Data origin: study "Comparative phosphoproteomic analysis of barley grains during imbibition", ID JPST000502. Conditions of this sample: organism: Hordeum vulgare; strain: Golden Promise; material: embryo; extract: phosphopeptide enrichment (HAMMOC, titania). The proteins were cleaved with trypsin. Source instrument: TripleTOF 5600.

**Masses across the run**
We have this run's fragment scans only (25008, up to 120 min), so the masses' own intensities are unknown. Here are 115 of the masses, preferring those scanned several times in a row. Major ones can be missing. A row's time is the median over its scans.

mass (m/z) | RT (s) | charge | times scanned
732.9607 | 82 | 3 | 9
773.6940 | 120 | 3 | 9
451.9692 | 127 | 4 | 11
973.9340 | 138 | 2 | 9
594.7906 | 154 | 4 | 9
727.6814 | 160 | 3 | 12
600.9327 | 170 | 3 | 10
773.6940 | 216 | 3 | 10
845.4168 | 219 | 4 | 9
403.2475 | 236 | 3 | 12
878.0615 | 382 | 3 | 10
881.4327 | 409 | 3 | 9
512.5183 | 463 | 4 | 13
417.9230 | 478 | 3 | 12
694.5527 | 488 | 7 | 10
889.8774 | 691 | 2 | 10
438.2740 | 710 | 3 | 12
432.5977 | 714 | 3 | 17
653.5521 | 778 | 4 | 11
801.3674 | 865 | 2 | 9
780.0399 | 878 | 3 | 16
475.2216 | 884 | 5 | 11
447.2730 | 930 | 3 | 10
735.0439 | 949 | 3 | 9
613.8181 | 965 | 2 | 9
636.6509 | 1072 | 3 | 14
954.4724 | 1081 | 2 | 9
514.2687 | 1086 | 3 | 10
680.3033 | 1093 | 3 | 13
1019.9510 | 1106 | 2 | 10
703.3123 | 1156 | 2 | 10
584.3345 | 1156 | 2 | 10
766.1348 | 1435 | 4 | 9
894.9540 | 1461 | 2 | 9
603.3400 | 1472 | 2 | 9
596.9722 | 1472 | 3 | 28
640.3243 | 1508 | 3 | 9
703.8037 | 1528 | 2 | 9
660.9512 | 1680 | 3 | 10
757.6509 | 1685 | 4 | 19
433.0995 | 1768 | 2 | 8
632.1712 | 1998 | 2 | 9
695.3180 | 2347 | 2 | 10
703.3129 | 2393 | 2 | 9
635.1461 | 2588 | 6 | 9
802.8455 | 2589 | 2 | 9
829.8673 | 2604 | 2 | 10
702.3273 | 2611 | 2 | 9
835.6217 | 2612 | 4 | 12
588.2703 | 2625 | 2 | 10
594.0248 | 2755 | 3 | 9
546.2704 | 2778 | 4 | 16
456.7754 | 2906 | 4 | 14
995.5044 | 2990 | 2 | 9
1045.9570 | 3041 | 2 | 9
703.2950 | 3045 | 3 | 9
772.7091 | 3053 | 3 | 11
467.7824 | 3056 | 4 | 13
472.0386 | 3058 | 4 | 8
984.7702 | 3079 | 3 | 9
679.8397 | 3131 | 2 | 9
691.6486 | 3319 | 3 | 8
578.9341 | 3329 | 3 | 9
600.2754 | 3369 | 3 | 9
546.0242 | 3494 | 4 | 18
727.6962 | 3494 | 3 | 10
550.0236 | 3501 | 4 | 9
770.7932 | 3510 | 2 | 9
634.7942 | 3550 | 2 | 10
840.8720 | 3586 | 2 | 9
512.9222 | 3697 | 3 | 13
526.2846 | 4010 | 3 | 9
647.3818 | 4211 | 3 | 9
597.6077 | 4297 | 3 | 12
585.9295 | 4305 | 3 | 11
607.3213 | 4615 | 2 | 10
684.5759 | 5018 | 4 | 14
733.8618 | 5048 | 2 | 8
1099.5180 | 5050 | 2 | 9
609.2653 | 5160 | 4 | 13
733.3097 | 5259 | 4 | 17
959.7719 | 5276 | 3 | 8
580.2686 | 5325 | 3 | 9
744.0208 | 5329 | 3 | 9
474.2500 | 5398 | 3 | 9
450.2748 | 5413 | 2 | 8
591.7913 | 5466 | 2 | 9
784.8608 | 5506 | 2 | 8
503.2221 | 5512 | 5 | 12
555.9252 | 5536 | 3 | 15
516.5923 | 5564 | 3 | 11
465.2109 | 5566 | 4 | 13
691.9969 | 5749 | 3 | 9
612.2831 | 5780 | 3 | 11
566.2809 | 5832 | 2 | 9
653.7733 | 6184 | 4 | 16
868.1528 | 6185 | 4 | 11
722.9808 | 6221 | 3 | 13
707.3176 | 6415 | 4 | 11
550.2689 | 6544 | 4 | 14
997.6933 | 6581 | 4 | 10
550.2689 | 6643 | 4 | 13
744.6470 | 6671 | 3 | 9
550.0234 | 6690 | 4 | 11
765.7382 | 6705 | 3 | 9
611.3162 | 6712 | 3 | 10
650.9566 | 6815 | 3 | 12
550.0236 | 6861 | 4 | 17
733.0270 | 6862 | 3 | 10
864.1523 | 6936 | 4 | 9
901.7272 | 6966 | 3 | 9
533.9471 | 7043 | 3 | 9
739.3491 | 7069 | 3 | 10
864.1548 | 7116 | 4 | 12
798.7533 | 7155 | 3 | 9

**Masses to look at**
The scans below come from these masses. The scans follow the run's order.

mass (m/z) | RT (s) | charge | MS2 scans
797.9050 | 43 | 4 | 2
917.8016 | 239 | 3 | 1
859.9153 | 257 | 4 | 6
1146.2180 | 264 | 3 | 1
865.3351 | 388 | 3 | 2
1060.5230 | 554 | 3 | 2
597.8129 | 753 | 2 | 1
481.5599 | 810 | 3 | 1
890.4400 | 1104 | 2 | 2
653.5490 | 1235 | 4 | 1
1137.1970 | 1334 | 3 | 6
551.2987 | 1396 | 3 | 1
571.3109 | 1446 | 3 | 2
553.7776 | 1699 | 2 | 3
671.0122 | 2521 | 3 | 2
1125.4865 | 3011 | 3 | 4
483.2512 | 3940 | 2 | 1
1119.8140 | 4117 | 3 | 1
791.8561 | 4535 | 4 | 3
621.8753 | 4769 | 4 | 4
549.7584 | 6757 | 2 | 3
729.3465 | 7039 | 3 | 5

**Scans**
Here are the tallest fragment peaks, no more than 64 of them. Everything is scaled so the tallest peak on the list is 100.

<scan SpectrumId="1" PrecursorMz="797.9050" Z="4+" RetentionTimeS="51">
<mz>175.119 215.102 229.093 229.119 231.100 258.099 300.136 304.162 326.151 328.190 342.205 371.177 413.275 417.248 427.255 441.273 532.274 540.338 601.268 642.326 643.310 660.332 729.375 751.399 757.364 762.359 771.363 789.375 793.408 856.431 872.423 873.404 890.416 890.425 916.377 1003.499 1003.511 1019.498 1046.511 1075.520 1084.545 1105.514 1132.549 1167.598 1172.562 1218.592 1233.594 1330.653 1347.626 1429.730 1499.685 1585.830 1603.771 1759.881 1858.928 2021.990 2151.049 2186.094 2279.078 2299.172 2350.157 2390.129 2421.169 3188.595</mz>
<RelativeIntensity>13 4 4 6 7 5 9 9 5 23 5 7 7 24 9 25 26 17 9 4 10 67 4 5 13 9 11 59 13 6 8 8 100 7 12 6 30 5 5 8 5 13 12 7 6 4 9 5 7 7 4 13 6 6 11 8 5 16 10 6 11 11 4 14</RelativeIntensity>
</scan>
Rank 1: VDILVNNAAEQYVRPC(cam)ITEITEQDLER - 0.99
Fragment annotation: y1 175.119, b2 215.102, int. NN 229.093, int. DI 229.119, y2 304.162, b3 328.190, int. DIL 342.205, int. PC(cam)I 371.177, a4 413.275, y3 417.248, b4 441.273, y4 532.274, b5 540.338, int. PC(cam)ITE 601.268, y5-H2O 642.326, y5-NH3 643.310, y5 660.332, b7-NH3 751.399, y6-H2O 771.363, y6 789.375, b14++ 793.408, y7-H2O 872.423, y7-NH3 873.404, y7 890.425, y8 1003.511, y17++ 1075.520, b19-H2O++ 1084.545, y9 1132.549, b11 1167.598, y10 1233.594, b12 1330.653, b13 1429.730, b14 1585.830, y13 1603.771, y14 1759.881, y15 1858.928, y16 2021.990, b19 2186.094, y18 2279.078, b20 2299.172, y19 2350.157, y20 2421.169, precursor 3188.595

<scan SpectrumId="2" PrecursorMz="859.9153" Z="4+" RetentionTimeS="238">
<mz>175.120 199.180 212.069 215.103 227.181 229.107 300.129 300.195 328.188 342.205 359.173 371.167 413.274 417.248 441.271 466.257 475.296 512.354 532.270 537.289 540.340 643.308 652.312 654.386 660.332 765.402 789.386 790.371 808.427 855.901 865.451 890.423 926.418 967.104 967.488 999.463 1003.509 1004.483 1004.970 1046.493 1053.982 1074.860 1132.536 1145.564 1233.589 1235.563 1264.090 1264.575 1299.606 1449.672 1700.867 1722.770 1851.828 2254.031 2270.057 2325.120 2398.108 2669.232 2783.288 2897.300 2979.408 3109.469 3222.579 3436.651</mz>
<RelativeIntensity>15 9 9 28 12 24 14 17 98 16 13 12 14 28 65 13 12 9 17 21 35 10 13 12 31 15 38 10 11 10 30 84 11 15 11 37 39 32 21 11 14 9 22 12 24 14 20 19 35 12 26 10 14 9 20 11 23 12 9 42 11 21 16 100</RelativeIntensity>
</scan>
Compared with scan 1, this peptide measures about 248.04 Da heavier. The peaks in common include scan 1's y3, y4, y5, y6, y7, y8, y9 and y10. Moved by the same mass: that scan's y13 to 1851.828, y16 to 2270.057, y20 to 2669.232.
Rank 1: VDILVNNAAEQYVRPC(gsh)ITEITEQDLER - 0.85; alternatively something unlisted - 0.15
Fragment annotation: y1 175.120, b2 215.103, int. NNA 300.129, a3 300.195, b3 328.188, int. DIL 342.205, int. NNAA 371.167, y3 417.248, b4 441.271, y4 532.270, b5 540.340, y5-NH3 643.308, b6 654.386, y5 660.332, y6 789.386, y7 890.423, y13++ 926.418, y23+++ 999.463, y8 1003.509, y15++ 1053.982, y25+++ 1074.860, y9 1132.536, y10 1233.589, y18++ 1264.090, y19++ 1299.606, y13 1851.828, y16 2270.057, y17 2398.108, y20 2669.232, y21 2783.288, y22 2897.300, y24 3109.469, y25 3222.579, precursor 3436.651

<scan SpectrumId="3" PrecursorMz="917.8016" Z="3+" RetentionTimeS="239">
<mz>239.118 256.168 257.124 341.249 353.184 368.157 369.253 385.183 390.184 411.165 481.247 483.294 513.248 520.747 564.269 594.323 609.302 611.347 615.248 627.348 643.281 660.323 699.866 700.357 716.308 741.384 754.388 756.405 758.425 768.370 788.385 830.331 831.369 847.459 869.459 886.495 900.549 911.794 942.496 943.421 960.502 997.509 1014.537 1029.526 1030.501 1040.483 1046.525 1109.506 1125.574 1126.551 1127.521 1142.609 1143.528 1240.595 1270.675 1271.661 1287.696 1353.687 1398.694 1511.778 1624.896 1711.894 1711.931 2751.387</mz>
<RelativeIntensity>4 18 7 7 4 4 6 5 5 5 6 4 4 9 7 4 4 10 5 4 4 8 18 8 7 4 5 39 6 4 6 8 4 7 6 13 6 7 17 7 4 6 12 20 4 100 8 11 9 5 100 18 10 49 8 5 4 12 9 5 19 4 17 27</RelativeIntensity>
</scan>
Rank 1: AAILNQFQQQQQLLSPINTGFS(ph)PK - 0.99
Fragment annotation: b3 256.168, int. QQ 257.124, b4 369.253, int. QQQ 385.183, y3 411.165, b5 483.294, int. QQQQ 513.248, y9++ 520.747, y10++ 564.269, b6-NH3 594.323, b6 611.347, y5 615.248, y6 716.308, y13++ 741.384, y14-H3PO4++ 756.405, b7 758.425, y7 830.331, b8-NH3 869.459, b8 886.495, precursor-H2O+++ 911.794, y9-H3PO4 942.496, y8 943.421, y17++ 997.509, b9 1014.537, y10-H3PO4 1029.526, y9 1040.483, y10-H2O 1109.506, b10-NH3 1125.574, y19-NH3++ 1126.551, y10 1127.521, b10 1142.609, y11 1240.595, b11 1270.675, y12 1353.687, b12 1398.694, b13 1511.778, b14 1624.896, b15 1711.894, precursor 2751.387

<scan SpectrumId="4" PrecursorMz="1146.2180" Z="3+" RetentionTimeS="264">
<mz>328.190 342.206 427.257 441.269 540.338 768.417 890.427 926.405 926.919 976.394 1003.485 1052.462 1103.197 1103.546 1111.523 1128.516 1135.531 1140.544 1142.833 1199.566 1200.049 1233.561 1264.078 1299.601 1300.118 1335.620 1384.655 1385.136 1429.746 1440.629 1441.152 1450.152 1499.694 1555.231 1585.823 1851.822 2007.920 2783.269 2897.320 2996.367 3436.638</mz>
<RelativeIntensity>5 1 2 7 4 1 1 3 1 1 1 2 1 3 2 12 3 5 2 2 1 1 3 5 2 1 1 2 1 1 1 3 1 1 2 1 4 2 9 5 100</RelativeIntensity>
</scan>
Rank 1: VDILVNNAAEQYVRPC(gsh)ITEITEQDLER - 0.35; alternatively something unlisted - 0.65
Fragment annotation: b3 328.190, int. DIL 342.206, b4 441.269, b5 540.338, b7 768.417, y7 890.427, y13++ 926.405, y16++ 1135.531, precursor-NH3+++ 1140.544, y17++ 1199.566, y18++ 1264.078, y19++ 1299.601, b13 1429.746, y22-NH3++ 1440.629, y24++ 1555.231, b14 1585.823, y13 1851.822, y14 2007.920, y21 2783.269, y22 2897.320, y23 2996.367, precursor 3436.638

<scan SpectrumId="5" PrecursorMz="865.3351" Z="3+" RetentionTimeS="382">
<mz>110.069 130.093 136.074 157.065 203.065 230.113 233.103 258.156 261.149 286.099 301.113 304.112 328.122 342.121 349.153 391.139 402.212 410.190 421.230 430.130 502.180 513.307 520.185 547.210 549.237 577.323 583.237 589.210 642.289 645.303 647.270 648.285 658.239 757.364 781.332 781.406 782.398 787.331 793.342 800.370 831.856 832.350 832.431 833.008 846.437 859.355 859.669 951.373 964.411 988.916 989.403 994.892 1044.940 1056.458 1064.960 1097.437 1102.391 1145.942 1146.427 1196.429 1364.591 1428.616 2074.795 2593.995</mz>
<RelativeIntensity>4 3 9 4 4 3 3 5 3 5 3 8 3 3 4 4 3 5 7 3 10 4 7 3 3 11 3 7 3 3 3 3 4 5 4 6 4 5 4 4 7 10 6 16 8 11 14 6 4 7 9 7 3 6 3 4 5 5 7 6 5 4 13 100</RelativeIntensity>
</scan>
Rank 1: SDTSESSAS(ph)PHNEEC(cam)DGFGVVM(ox)R - 0.65; alternatively SDTSESS(ph)ASPHNEEC(cam)DGFGVVM(ox)R - 0.15; alternatively SDTSES(ph)SASPHNEEC(cam)DGFGVVM(ox)R - 0.10
Fragment annotation (best match): immonium H 110.069, b2 203.065, y2-CH4SO 258.156, b3-H2O 286.099, b3 304.112, b4 391.139, y3 421.230, b5-H2O 502.180, b5 520.185, y5 577.323, b6-H2O 589.210, y7 781.406, y14++ 831.856, y14++ iso1 832.350, y8-CH4SO 832.431, precursor-NH3+++ 859.669, y18-H3PO4++ 988.916, y9 1056.458, y20++ 1145.942, y12-CH4SO 1364.591, y12 1428.616, y18 2074.795, precursor 2593.995

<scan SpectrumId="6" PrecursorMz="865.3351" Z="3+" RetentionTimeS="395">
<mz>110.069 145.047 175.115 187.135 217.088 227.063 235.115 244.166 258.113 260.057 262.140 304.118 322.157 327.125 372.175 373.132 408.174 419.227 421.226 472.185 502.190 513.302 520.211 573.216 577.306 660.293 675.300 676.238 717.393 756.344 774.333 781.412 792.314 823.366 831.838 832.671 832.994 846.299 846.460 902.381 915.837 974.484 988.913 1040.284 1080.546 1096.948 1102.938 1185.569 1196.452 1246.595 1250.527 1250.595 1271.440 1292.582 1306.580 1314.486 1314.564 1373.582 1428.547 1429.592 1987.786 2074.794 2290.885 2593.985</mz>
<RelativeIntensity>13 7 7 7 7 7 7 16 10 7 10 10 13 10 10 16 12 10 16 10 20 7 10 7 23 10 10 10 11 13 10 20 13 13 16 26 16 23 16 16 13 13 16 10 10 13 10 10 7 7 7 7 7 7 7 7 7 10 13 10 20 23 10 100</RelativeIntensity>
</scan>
Rank 1: SDTSESSAS(ph)PHNEEC(cam)DGFGVVM(ox)R - 0.70; alternatively SDTSESS(ph)ASPHNEEC(cam)DGFGVVM(ox)R - 0.10; alternatively SDTSES(ph)SASPHNEEC(cam)DGFGVVM(ox)R - 0.05
Fragment annotation (best match): immonium H 110.069, b3 304.118, y2 322.157, b4-H2O 373.132, y3 421.226, b5-H2O 502.190, y9-NH3++ 520.211, y5 577.306, b7-H2O 676.238, y13-H2O++ 774.333, y7 781.412, y14++ 831.838, precursor-H3PO4+++ 832.671, y18-H3PO4++ 988.913, y20-H3PO4++ 1096.948, y21++ 1196.452, y11 1314.564, y17 1987.786, y18 2074.794, y20 2290.885, precursor 2593.985

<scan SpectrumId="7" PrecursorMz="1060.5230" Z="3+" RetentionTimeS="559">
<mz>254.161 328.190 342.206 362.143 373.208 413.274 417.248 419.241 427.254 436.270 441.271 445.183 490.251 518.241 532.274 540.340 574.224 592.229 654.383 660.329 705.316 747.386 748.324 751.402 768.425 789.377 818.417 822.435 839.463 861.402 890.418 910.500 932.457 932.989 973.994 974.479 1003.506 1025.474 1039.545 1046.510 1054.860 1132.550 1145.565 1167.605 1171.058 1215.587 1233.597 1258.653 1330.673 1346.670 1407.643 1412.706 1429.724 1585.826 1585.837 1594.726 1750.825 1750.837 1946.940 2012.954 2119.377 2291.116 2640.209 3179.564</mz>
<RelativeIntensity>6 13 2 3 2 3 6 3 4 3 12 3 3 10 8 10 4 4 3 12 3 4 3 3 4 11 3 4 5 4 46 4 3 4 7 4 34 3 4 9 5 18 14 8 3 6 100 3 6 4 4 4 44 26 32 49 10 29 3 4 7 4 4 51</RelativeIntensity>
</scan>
Relative to scan 1, the neutral mass is about 9.04 Da lighter. Recurring here: that scan's y3, y4, y5, y6, y7, y8, y9 and y10. Moved by the same mass: that scan's y13 to 1594.726, y14 to 1750.825, y16 to 2012.954.
Rank 1: VDILVNNAAEQYVRPC(triox)ITEITEQDLER - 0.90
Fragment annotation: int. RP 254.161, b3 328.190, int. DIL 342.206, a4 413.274, y3 417.248, int. YVR 419.241, b4 441.271, int. RPC(triox)I 518.241, y4 532.274, b5 540.340, int. PC(triox)ITE 592.229, b6 654.383, y5 660.329, int. PC(triox)ITEI 705.316, b7-NH3 751.402, b7 768.425, y6 789.377, b8-NH3 822.435, b8 839.463, y7 890.418, b9 910.500, b17++ 973.994, y8 1003.506, b10 1039.545, precursor-NH3+++ 1054.860, y9 1132.550, b20++ 1145.565, b11 1167.605, y19++ 1171.058, y10-H2O 1215.587, y10 1233.597, b12 1330.673, y11 1346.670, b13-NH3 1412.706, b13 1429.724, b14 1585.837, y13 1594.726, y14 1750.825, b17 1946.940, y16 2012.954, y22 2640.209, precursor 3179.564

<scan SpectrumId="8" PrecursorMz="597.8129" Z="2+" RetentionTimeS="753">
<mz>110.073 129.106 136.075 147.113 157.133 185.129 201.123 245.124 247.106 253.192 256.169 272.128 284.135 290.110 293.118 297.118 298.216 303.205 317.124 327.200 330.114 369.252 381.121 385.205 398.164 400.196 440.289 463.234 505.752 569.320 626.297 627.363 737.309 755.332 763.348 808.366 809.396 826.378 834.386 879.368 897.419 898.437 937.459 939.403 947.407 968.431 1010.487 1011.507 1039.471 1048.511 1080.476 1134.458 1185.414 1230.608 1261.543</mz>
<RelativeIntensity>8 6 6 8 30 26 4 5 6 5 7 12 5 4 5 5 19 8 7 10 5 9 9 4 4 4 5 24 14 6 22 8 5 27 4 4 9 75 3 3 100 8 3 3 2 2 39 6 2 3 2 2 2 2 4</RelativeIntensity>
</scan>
Rank 1: ALIAAEYC(cam)GVK - 0.99
Fragment annotation: immonium Y 136.075, y1 147.113, a2 157.133, b2 185.129, b3 298.216, y3 303.205, b4 369.252, int. YC(cam)G 381.121, int. IAAE 385.205, b5 440.289, y4 463.234, y9++ 505.752, b6 569.320, y5 626.297, y6 755.332, y7-H2O 808.366, y7 826.378, y8 897.419, y9 1010.487, b10 1048.511

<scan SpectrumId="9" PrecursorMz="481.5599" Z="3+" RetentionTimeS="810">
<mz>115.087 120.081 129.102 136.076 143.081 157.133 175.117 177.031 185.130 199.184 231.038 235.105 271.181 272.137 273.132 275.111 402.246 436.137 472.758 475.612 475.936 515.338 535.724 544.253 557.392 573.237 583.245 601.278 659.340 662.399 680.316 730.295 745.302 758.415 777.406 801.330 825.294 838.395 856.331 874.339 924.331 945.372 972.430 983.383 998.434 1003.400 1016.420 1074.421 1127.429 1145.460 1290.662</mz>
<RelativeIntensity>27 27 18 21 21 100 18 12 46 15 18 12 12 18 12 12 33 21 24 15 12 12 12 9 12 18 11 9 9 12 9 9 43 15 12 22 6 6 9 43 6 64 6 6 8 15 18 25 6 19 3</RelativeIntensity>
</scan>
Against scan 8, this peptide measures about 248.05 Da heavier. The peaks in common include scan 8's b2. Shifted by that mass: scan 8's y5 to 874.339, y6 to 1003.400, y7 to 1074.421, y8 to 1145.460.
Rank 1: ALIAAEYC(gsh)GVK - 0.85; alternatively something unlisted - 0.15
Fragment annotation: y1-H2O 129.102, immonium Y 136.076, a2 157.133, b2 185.130, y8++ 573.237, y5 874.339, y6 1003.400, y7 1074.421, y8-H2O 1127.429, y8 1145.460

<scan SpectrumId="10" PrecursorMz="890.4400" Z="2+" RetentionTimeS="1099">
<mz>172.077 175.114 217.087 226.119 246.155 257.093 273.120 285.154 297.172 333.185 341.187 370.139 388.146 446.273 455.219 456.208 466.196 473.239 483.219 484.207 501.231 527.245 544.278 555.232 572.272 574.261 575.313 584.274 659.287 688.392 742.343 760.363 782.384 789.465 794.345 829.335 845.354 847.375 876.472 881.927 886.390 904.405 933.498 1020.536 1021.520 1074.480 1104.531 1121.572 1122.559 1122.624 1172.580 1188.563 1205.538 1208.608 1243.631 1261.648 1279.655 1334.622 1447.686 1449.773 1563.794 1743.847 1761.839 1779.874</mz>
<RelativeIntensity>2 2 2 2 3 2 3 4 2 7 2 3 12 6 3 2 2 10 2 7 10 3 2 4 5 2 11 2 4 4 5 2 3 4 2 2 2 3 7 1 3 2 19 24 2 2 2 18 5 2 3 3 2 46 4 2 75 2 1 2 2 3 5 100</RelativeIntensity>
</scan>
Rank 1: DTNGIASTSGSTIELSAR - 0.99
Fragment annotation: y2 246.155, int. TNG 273.120, int. NGI 285.154, y3 333.185, b4-H2O 370.139, b4 388.146, y4 446.273, b5-H2O 483.219, b5-NH3 484.207, b5 501.231, b6-NH3 555.232, b6 572.272, y5 575.313, b7 659.287, y6 688.392, b8-H2O 742.343, b9 847.375, y8 876.472, precursor-NH3++ 881.927, b10-H2O 886.390, b10 904.405, y9 933.498, y10 1020.536, b12-H2O 1074.480, y11 1121.572, y12 1208.608, y13-H2O 1261.648, y13 1279.655, b14 1334.622, b15 1447.686, y15 1449.773, y16 1563.794, precursor 1779.874

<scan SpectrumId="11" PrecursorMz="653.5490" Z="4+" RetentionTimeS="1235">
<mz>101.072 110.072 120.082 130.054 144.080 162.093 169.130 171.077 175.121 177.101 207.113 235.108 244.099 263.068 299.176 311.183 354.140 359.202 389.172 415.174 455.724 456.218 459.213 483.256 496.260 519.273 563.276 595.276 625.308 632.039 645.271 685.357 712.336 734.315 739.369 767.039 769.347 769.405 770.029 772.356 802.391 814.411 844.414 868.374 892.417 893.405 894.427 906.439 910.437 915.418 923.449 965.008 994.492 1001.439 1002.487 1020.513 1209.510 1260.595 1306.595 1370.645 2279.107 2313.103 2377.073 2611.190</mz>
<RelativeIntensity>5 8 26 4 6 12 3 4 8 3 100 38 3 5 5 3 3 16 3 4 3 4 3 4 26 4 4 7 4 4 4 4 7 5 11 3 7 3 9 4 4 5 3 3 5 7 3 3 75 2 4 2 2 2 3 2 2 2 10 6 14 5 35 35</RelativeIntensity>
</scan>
Rank 1: SFADM(ox)LQDNLGRRT(ph)PTSEHPSR - 0.90
Fragment annotation: immonium Q 101.072, immonium H 110.072, immonium F 120.082, y1 175.121, a2 207.113, b2 235.108, int. DM(ox) 263.068, int. SEH 354.140, y3 359.202, y8++ 455.724, y4 496.260, y14+++ 563.276, y5 625.308, y6 712.336, y19+++ 769.347, b14-H3PO4++ 802.391, y14++ 844.414, y8-H2O 892.417, y8-NH3 893.405, y8 910.437, y20-H3PO4 2279.107, y20 2377.073, precursor 2611.190

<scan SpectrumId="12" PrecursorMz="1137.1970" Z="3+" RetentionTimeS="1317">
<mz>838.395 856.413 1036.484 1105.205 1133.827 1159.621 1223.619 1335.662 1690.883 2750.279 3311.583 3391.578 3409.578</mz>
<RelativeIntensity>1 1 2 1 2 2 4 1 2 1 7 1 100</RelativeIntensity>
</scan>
Rank 1: (ac)-ASSDEKPVPT(ph)PASTGGDGGPAGKPTTTSTM(ox)LLDK - 0.35; alternatively (ac)-ASSDEKPVPTPAS(ph)TGGDGGPAGKPTTTSTM(ox)LLDK - 0.10; alternatively (ac)-ASS(ph)DEKPVPTPASTGGDGGPAGKPTTTSTM(ox)LLDK - 0.05; alternatively (ac)-AS(ph)SDEKPVPTPASTGGDGGPAGKPTTTSTM(ox)LLDK - 0.05; alternatively something unlisted - 0.45
Fragment annotation (best match): b8-H2O 838.395, b8 856.413, b10-H3PO4 1036.484, y11-CH4SO 1159.621, y11 1223.619, y17 1690.883, y28 2750.279, precursor 3409.578

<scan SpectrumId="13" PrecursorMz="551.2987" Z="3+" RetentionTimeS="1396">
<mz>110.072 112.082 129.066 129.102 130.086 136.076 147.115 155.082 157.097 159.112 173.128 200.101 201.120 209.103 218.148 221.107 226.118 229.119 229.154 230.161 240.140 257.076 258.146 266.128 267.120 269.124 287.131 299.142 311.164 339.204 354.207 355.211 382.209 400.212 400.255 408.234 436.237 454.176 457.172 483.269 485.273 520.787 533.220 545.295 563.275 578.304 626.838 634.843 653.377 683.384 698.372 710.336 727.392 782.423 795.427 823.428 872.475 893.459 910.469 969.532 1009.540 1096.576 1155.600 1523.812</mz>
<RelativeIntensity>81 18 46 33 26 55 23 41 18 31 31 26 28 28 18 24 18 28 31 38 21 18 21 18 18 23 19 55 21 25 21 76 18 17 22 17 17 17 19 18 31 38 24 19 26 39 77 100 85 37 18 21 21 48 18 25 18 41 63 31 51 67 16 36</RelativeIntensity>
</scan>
Rank 1: GAASLGVSVQEGLQHAK - 0.99
Fragment annotation: immonium H 110.072, b2 129.066, y1-H2O 129.102, y1-NH3 130.086, y1 147.115, int. GV 157.097, b3 200.101, y2-NH3 201.120, int. HA 209.103, y2 218.148, int. SLG 258.146, b4-H2O 269.124, b4 287.131, y3 355.211, b5-H2O 382.209, b5 400.212, y4 483.269, precursor-H2O+++ 545.295, y12++ 626.838, y6 653.377, y13++ 683.384, y7 782.423, y8-NH3 893.459, y8 910.469, y9 1009.540, y10 1096.576, y15 1523.812

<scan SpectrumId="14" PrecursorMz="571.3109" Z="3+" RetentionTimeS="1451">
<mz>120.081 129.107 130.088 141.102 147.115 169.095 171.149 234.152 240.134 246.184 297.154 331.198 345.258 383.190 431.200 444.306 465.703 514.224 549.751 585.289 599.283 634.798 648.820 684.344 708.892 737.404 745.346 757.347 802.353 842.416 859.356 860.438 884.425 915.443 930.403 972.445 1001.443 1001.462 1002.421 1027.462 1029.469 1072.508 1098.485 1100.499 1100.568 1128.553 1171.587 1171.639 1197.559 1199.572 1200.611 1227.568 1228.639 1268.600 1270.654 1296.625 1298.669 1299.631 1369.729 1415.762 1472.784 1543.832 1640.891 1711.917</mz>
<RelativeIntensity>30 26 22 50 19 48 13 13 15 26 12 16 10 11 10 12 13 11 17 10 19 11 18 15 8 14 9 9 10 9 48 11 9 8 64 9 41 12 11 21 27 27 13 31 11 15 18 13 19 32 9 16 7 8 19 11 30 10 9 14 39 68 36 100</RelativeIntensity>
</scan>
Rank 1: APAGGGGDRPFDAVVVVK - 0.98
Fragment annotation: immonium F 120.081, y1-NH3 130.088, a2 141.102, y1 147.115, b2 169.095, b3 240.134, y2 246.184, b4 297.154, b12++ 549.751, b14++ 634.798, b15++ 684.344, b12 1098.485, b14 1268.600, y14 1415.762, y15 1472.784, y16 1543.832, y17 1640.891, precursor 1711.917

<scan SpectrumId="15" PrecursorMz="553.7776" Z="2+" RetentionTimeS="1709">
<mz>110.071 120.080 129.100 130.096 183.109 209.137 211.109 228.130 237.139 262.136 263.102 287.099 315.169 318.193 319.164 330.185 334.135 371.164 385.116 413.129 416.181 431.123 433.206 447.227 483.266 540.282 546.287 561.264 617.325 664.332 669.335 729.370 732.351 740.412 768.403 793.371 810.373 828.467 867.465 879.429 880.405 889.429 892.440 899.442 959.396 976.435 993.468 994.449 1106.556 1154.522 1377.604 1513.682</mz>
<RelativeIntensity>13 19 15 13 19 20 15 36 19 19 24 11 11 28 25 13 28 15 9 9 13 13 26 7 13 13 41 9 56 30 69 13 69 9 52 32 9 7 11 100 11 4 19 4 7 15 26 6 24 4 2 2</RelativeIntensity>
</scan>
Rank 1: LNFDALNGDK - 0.99
Fragment annotation: immonium F 120.080, b2-NH3 211.109, b2 228.130, y2 262.136, int. FD 263.102, int. NGD 287.099, y3 319.164, y4-NH3 416.181, y4 433.206, int. FDAL 447.227, y5 546.287, b5 561.264, y6 617.325, y7 732.351, y8 879.429, y9-NH3 976.435, y9 993.468
Further peaks fit a co-eluting peptide: HVVFGEVVEGM(ox)DVVK (3+), giving y6 664.332, b6 669.335, b7 768.403, y7 793.371, y8 892.440

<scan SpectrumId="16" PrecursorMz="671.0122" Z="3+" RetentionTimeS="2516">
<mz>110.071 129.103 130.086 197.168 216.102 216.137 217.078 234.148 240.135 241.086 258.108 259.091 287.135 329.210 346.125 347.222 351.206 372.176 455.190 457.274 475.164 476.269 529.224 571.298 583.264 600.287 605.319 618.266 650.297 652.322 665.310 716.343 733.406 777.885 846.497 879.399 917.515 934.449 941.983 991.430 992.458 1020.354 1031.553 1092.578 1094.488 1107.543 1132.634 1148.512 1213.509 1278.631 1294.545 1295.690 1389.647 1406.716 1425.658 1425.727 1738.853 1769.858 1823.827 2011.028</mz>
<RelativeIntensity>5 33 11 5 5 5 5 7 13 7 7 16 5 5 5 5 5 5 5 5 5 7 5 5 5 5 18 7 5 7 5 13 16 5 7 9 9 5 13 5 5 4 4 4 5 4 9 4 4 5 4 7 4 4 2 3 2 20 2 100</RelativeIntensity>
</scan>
Rank 1: KISEEEYTNAIKEEISK - 0.99
Fragment annotation: y1-H2O 129.103, y1-NH3 130.086, y2-H2O 216.137, y2 234.148, int. TNA 287.135, int. SEE 346.125, y3 347.222, int. EEI 372.176, int. SEEE 475.164, y4 476.269, b10++ 583.264, y5 605.319, b6 716.343, y6 733.406, y7 846.497, b7 879.399, y8 917.515, y16++ 941.983, y9 1031.553, b9 1094.488, y10 1132.634, b10-NH3 1148.512, b11 1278.631, y11 1295.690, b12 1406.716, y15 1769.858, precursor 2011.028

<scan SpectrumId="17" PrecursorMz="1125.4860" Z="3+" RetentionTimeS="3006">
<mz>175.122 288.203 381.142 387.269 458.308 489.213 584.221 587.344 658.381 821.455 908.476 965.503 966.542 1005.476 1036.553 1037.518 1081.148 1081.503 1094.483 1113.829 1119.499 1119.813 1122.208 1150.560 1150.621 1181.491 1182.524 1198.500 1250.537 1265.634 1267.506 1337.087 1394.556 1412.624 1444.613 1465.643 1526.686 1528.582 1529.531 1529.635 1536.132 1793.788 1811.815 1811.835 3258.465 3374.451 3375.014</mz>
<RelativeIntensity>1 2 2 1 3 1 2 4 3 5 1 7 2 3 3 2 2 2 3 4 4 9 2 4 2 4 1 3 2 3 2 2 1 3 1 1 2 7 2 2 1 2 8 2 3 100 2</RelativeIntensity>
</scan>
Rank 1: QGTEADTATHVSS(ph)PTPTSNM(ox)DNAGSYAEAVLR - 0.80; alternatively QGTEADTATHVSSPT(ph)PTSNM(ox)DNAGSYAEAVLR - 0.10; alternatively QGTEADTATHVS(ph)SPTPTSNM(ox)DNAGSYAEAVLR - 0.10
Fragment annotation (best match): y1 175.122, y2 288.203, y3 387.269, y4 458.308, b6-H2O 584.221, y5 587.344, y6 658.381, y7 821.455, y8 908.476, y9 965.503, y19++ 1005.476, y10 1036.553, b11-NH3 1094.483, precursor-H2O+++ 1119.499, precursor-NH3+++ 1119.813, b12-NH3 1181.491, y23++ 1250.537, y12 1265.634, b27++ 1394.556, y13 1412.624, y27++ 1444.613, b15-H3PO4 1465.643, y14 1526.686, y29-NH3++ 1536.132, y17-H2O 1793.788, y17 1811.815, precursor 3374.451

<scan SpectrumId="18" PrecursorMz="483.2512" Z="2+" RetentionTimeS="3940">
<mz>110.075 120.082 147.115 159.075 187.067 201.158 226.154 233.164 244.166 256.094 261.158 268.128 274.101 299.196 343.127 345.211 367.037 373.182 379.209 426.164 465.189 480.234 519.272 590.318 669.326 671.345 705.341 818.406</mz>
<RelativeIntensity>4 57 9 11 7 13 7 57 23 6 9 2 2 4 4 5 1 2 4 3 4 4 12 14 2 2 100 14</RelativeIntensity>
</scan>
Rank 1: FIDASSTPK - 0.99
Fragment annotation: immonium F 120.082, y1 147.115, int. AS 159.075, y2-H2O 226.154, a2 233.164, y2 244.166, int. DAS-H2O 256.094, b2 261.158, int. DAS 274.101, y3 345.211, y5 519.272, y6 590.318, y7 705.341

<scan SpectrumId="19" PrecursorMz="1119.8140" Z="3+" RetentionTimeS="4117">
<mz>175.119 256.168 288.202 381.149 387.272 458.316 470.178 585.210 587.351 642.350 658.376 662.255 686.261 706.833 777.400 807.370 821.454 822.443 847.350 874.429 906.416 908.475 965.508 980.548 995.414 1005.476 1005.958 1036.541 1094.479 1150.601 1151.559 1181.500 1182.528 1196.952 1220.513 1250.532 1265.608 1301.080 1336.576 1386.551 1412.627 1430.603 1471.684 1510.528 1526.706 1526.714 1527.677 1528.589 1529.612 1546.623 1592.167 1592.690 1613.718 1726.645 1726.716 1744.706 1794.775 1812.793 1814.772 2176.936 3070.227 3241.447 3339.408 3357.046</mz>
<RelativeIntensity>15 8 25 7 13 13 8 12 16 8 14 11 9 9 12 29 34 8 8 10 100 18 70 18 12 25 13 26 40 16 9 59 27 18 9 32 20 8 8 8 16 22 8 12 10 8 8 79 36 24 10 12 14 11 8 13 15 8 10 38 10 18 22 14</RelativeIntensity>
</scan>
Rank 1: (pyro)-QGTEADTATHVSS(ph)PTPTSNM(ox)DNAGSYAEAVLR - 0.95
Fragment annotation: y1 175.119, y2 288.202, y3 387.272, y4 458.316, b6 585.210, y5 587.351, y6 658.376, b7 686.261, y13++ 706.833, y15++ 807.370, y7 821.454, y17++ 906.416, y8 908.475, y9 965.508, b10 995.414, y19++ 1005.476, y10 1036.541, b11 1094.479, y11 1150.601, b12 1181.500, b23++ 1196.952, y23++ 1250.532, y12 1265.608, y24++ 1301.080, y25++ 1336.576, y13 1412.627, y14 1526.706, b15-H2O 1528.589, b15 1546.623, b31++ 1592.167, y15 1613.718, b17-H2O 1726.716, b17 1744.706, y17-NH3 1794.775, y20 2176.936, b30 3070.227

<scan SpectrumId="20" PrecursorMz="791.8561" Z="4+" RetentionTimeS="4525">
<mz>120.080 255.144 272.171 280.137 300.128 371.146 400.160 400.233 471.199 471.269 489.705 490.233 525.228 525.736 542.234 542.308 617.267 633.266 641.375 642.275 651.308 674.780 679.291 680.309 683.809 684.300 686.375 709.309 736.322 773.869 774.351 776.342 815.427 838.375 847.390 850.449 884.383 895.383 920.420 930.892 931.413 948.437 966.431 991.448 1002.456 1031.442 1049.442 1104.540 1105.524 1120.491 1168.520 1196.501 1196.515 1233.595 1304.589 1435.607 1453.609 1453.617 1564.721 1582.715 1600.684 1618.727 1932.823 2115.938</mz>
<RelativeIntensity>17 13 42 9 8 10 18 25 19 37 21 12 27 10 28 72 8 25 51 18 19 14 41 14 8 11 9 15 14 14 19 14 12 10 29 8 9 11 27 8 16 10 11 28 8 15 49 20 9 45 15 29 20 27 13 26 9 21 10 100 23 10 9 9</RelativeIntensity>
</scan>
Rank 1: DFHAAHPSDAFSTSFGGGAALAC(gsh)VAAQPR - 0.90
Fragment annotation: immonium F 120.080, y2-NH3 255.144, y2 272.171, b3 400.160, y3 400.233, b4 471.199, y4 471.269, b9++ 489.705, b10++ 525.228, b5 542.234, y5 542.308, b12-H2O++ 633.266, y6 641.375, b12++ 642.275, b6 679.291, b14++ 736.322, y14++ 773.869, b7 776.342, b16++ 838.375, y15++ 847.390, b18++ 895.383, b19++ 930.892, b20++ 966.431, b10-H2O 1031.442, b10 1049.442, y8 1120.491, a11 1168.520, b11 1196.515, y9 1233.595, y10 1304.589, b14-H2O 1453.609, b15-H2O 1600.684, b22 2115.938

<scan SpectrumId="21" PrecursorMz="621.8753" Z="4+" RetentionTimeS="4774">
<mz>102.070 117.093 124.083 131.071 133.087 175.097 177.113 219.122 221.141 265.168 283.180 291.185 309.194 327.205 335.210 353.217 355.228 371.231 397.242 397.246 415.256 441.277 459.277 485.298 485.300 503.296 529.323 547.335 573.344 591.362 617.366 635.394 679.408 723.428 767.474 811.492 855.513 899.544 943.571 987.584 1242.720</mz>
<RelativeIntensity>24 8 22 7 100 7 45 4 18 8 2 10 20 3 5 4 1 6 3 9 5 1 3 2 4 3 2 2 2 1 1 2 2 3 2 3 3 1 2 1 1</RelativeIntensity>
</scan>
Rank 1: not identified

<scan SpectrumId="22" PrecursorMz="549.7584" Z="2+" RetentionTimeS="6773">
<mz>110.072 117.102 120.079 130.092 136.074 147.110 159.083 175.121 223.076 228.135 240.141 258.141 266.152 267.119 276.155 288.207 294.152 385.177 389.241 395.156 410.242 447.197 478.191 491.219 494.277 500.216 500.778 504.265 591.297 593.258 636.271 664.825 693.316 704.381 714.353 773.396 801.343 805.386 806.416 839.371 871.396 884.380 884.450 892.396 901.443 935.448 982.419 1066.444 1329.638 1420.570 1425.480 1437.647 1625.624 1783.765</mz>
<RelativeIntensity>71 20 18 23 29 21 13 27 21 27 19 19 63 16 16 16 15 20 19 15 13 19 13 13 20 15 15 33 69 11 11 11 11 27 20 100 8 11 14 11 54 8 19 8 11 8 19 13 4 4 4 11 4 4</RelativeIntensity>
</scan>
Rank 1: VQS(ph)ISDLEK - 0.50; alternatively VQS(ph)ISDIEK - 0.50
Fragment annotation (best match): b2 228.135, y2-H2O 258.141, y2 276.155, y3 389.241, b4-H3PO4 410.242, y8-H2O++ 491.219, y8++ 500.216, y4 504.265, y5 591.297, y6 704.381, y7-H3PO4 773.396, y8-NH3 982.419

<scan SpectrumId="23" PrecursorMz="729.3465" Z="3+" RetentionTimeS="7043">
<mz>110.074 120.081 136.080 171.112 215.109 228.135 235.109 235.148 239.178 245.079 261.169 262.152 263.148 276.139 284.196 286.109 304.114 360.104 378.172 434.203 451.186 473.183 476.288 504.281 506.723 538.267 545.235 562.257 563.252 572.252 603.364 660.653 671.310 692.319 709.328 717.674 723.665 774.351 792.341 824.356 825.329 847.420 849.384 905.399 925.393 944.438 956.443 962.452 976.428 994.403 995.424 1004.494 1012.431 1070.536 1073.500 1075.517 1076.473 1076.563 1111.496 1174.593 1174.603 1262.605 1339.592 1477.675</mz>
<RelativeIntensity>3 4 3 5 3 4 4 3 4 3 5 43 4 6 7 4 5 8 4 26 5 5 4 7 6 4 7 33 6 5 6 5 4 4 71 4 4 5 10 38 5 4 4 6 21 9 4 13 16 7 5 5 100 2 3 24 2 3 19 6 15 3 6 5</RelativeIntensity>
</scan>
Rank 1: GILGYVDEDLVSTDFQGDSR - 0.99
Fragment annotation: immonium F 120.081, b2 171.112, int. DE 245.079, y2 262.152, b3 284.196, int. STD 304.114, int. DED 360.104, y4 434.203, a5 476.288, b5 504.281, y9++ 506.723, y5-NH3 545.235, y5 562.257, y6 709.328, precursor-NH3+++ 723.665, y14++ 792.341, y7 824.356, b8 847.420, y8 925.393, b9-H2O 944.438, b9 962.452, y9-H2O 994.403, y9-NH3 995.424, y9 1012.431, b10 1075.517, y10 1111.496, b11 1174.603, y12 1339.592

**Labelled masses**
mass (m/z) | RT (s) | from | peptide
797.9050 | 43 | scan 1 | VDILVNNAAEQYVRPC(cam)ITEITEQDLER
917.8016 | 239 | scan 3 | AAILNQFQQQQQLLSPINTGFS(ph)PK
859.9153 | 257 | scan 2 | VDILVNNAAEQYVRPC(gsh)ITEITEQDLER
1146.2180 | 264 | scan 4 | VDILVNNAAEQYVRPC(gsh)ITEITEQDLER (only a guess)
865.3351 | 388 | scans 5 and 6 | SDTSESSAS(ph)PHNEEC(cam)DGFGVVM(ox)R (site uncertain)
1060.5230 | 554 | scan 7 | VDILVNNAAEQYVRPC(triox)ITEITEQDLER
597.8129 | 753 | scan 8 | ALIAAEYC(cam)GVK
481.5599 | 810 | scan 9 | ALIAAEYC(gsh)GVK
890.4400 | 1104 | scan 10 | DTNGIASTSGSTIELSAR
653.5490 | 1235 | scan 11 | SFADM(ox)LQDNLGRRT(ph)PTSEHPSR
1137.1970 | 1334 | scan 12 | (ac)-ASSDEKPVPT(ph)PASTGGDGGPAGKPTTTSTM(ox)LLDK (only a guess)
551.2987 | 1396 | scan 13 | GAASLGVSVQEGLQHAK
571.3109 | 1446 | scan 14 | APAGGGGDRPFDAVVVVK
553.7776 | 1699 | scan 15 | LNFDALNGDK
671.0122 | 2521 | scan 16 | KISEEEYTNAIKEEISK
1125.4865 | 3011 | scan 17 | QGTEADTATHVSS(ph)PTPTSNM(ox)DNAGSYAEAVLR (site uncertain)
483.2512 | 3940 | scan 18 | FIDASSTPK
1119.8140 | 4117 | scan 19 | (pyro)-QGTEADTATHVSS(ph)PTPTSNM(ox)DNAGSYAEAVLR
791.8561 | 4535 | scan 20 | DFHAAHPSDAFSTSFGGGAALAC(gsh)VAAQPR
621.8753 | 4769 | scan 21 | likely a PEG-type polymer or detergent, one of a series 44.026 Da apart in neutral mass
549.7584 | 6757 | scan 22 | VQS(ph)ISDLEK (I or L uncertain)
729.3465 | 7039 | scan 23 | GILGYVDEDLVSTDFQGDSR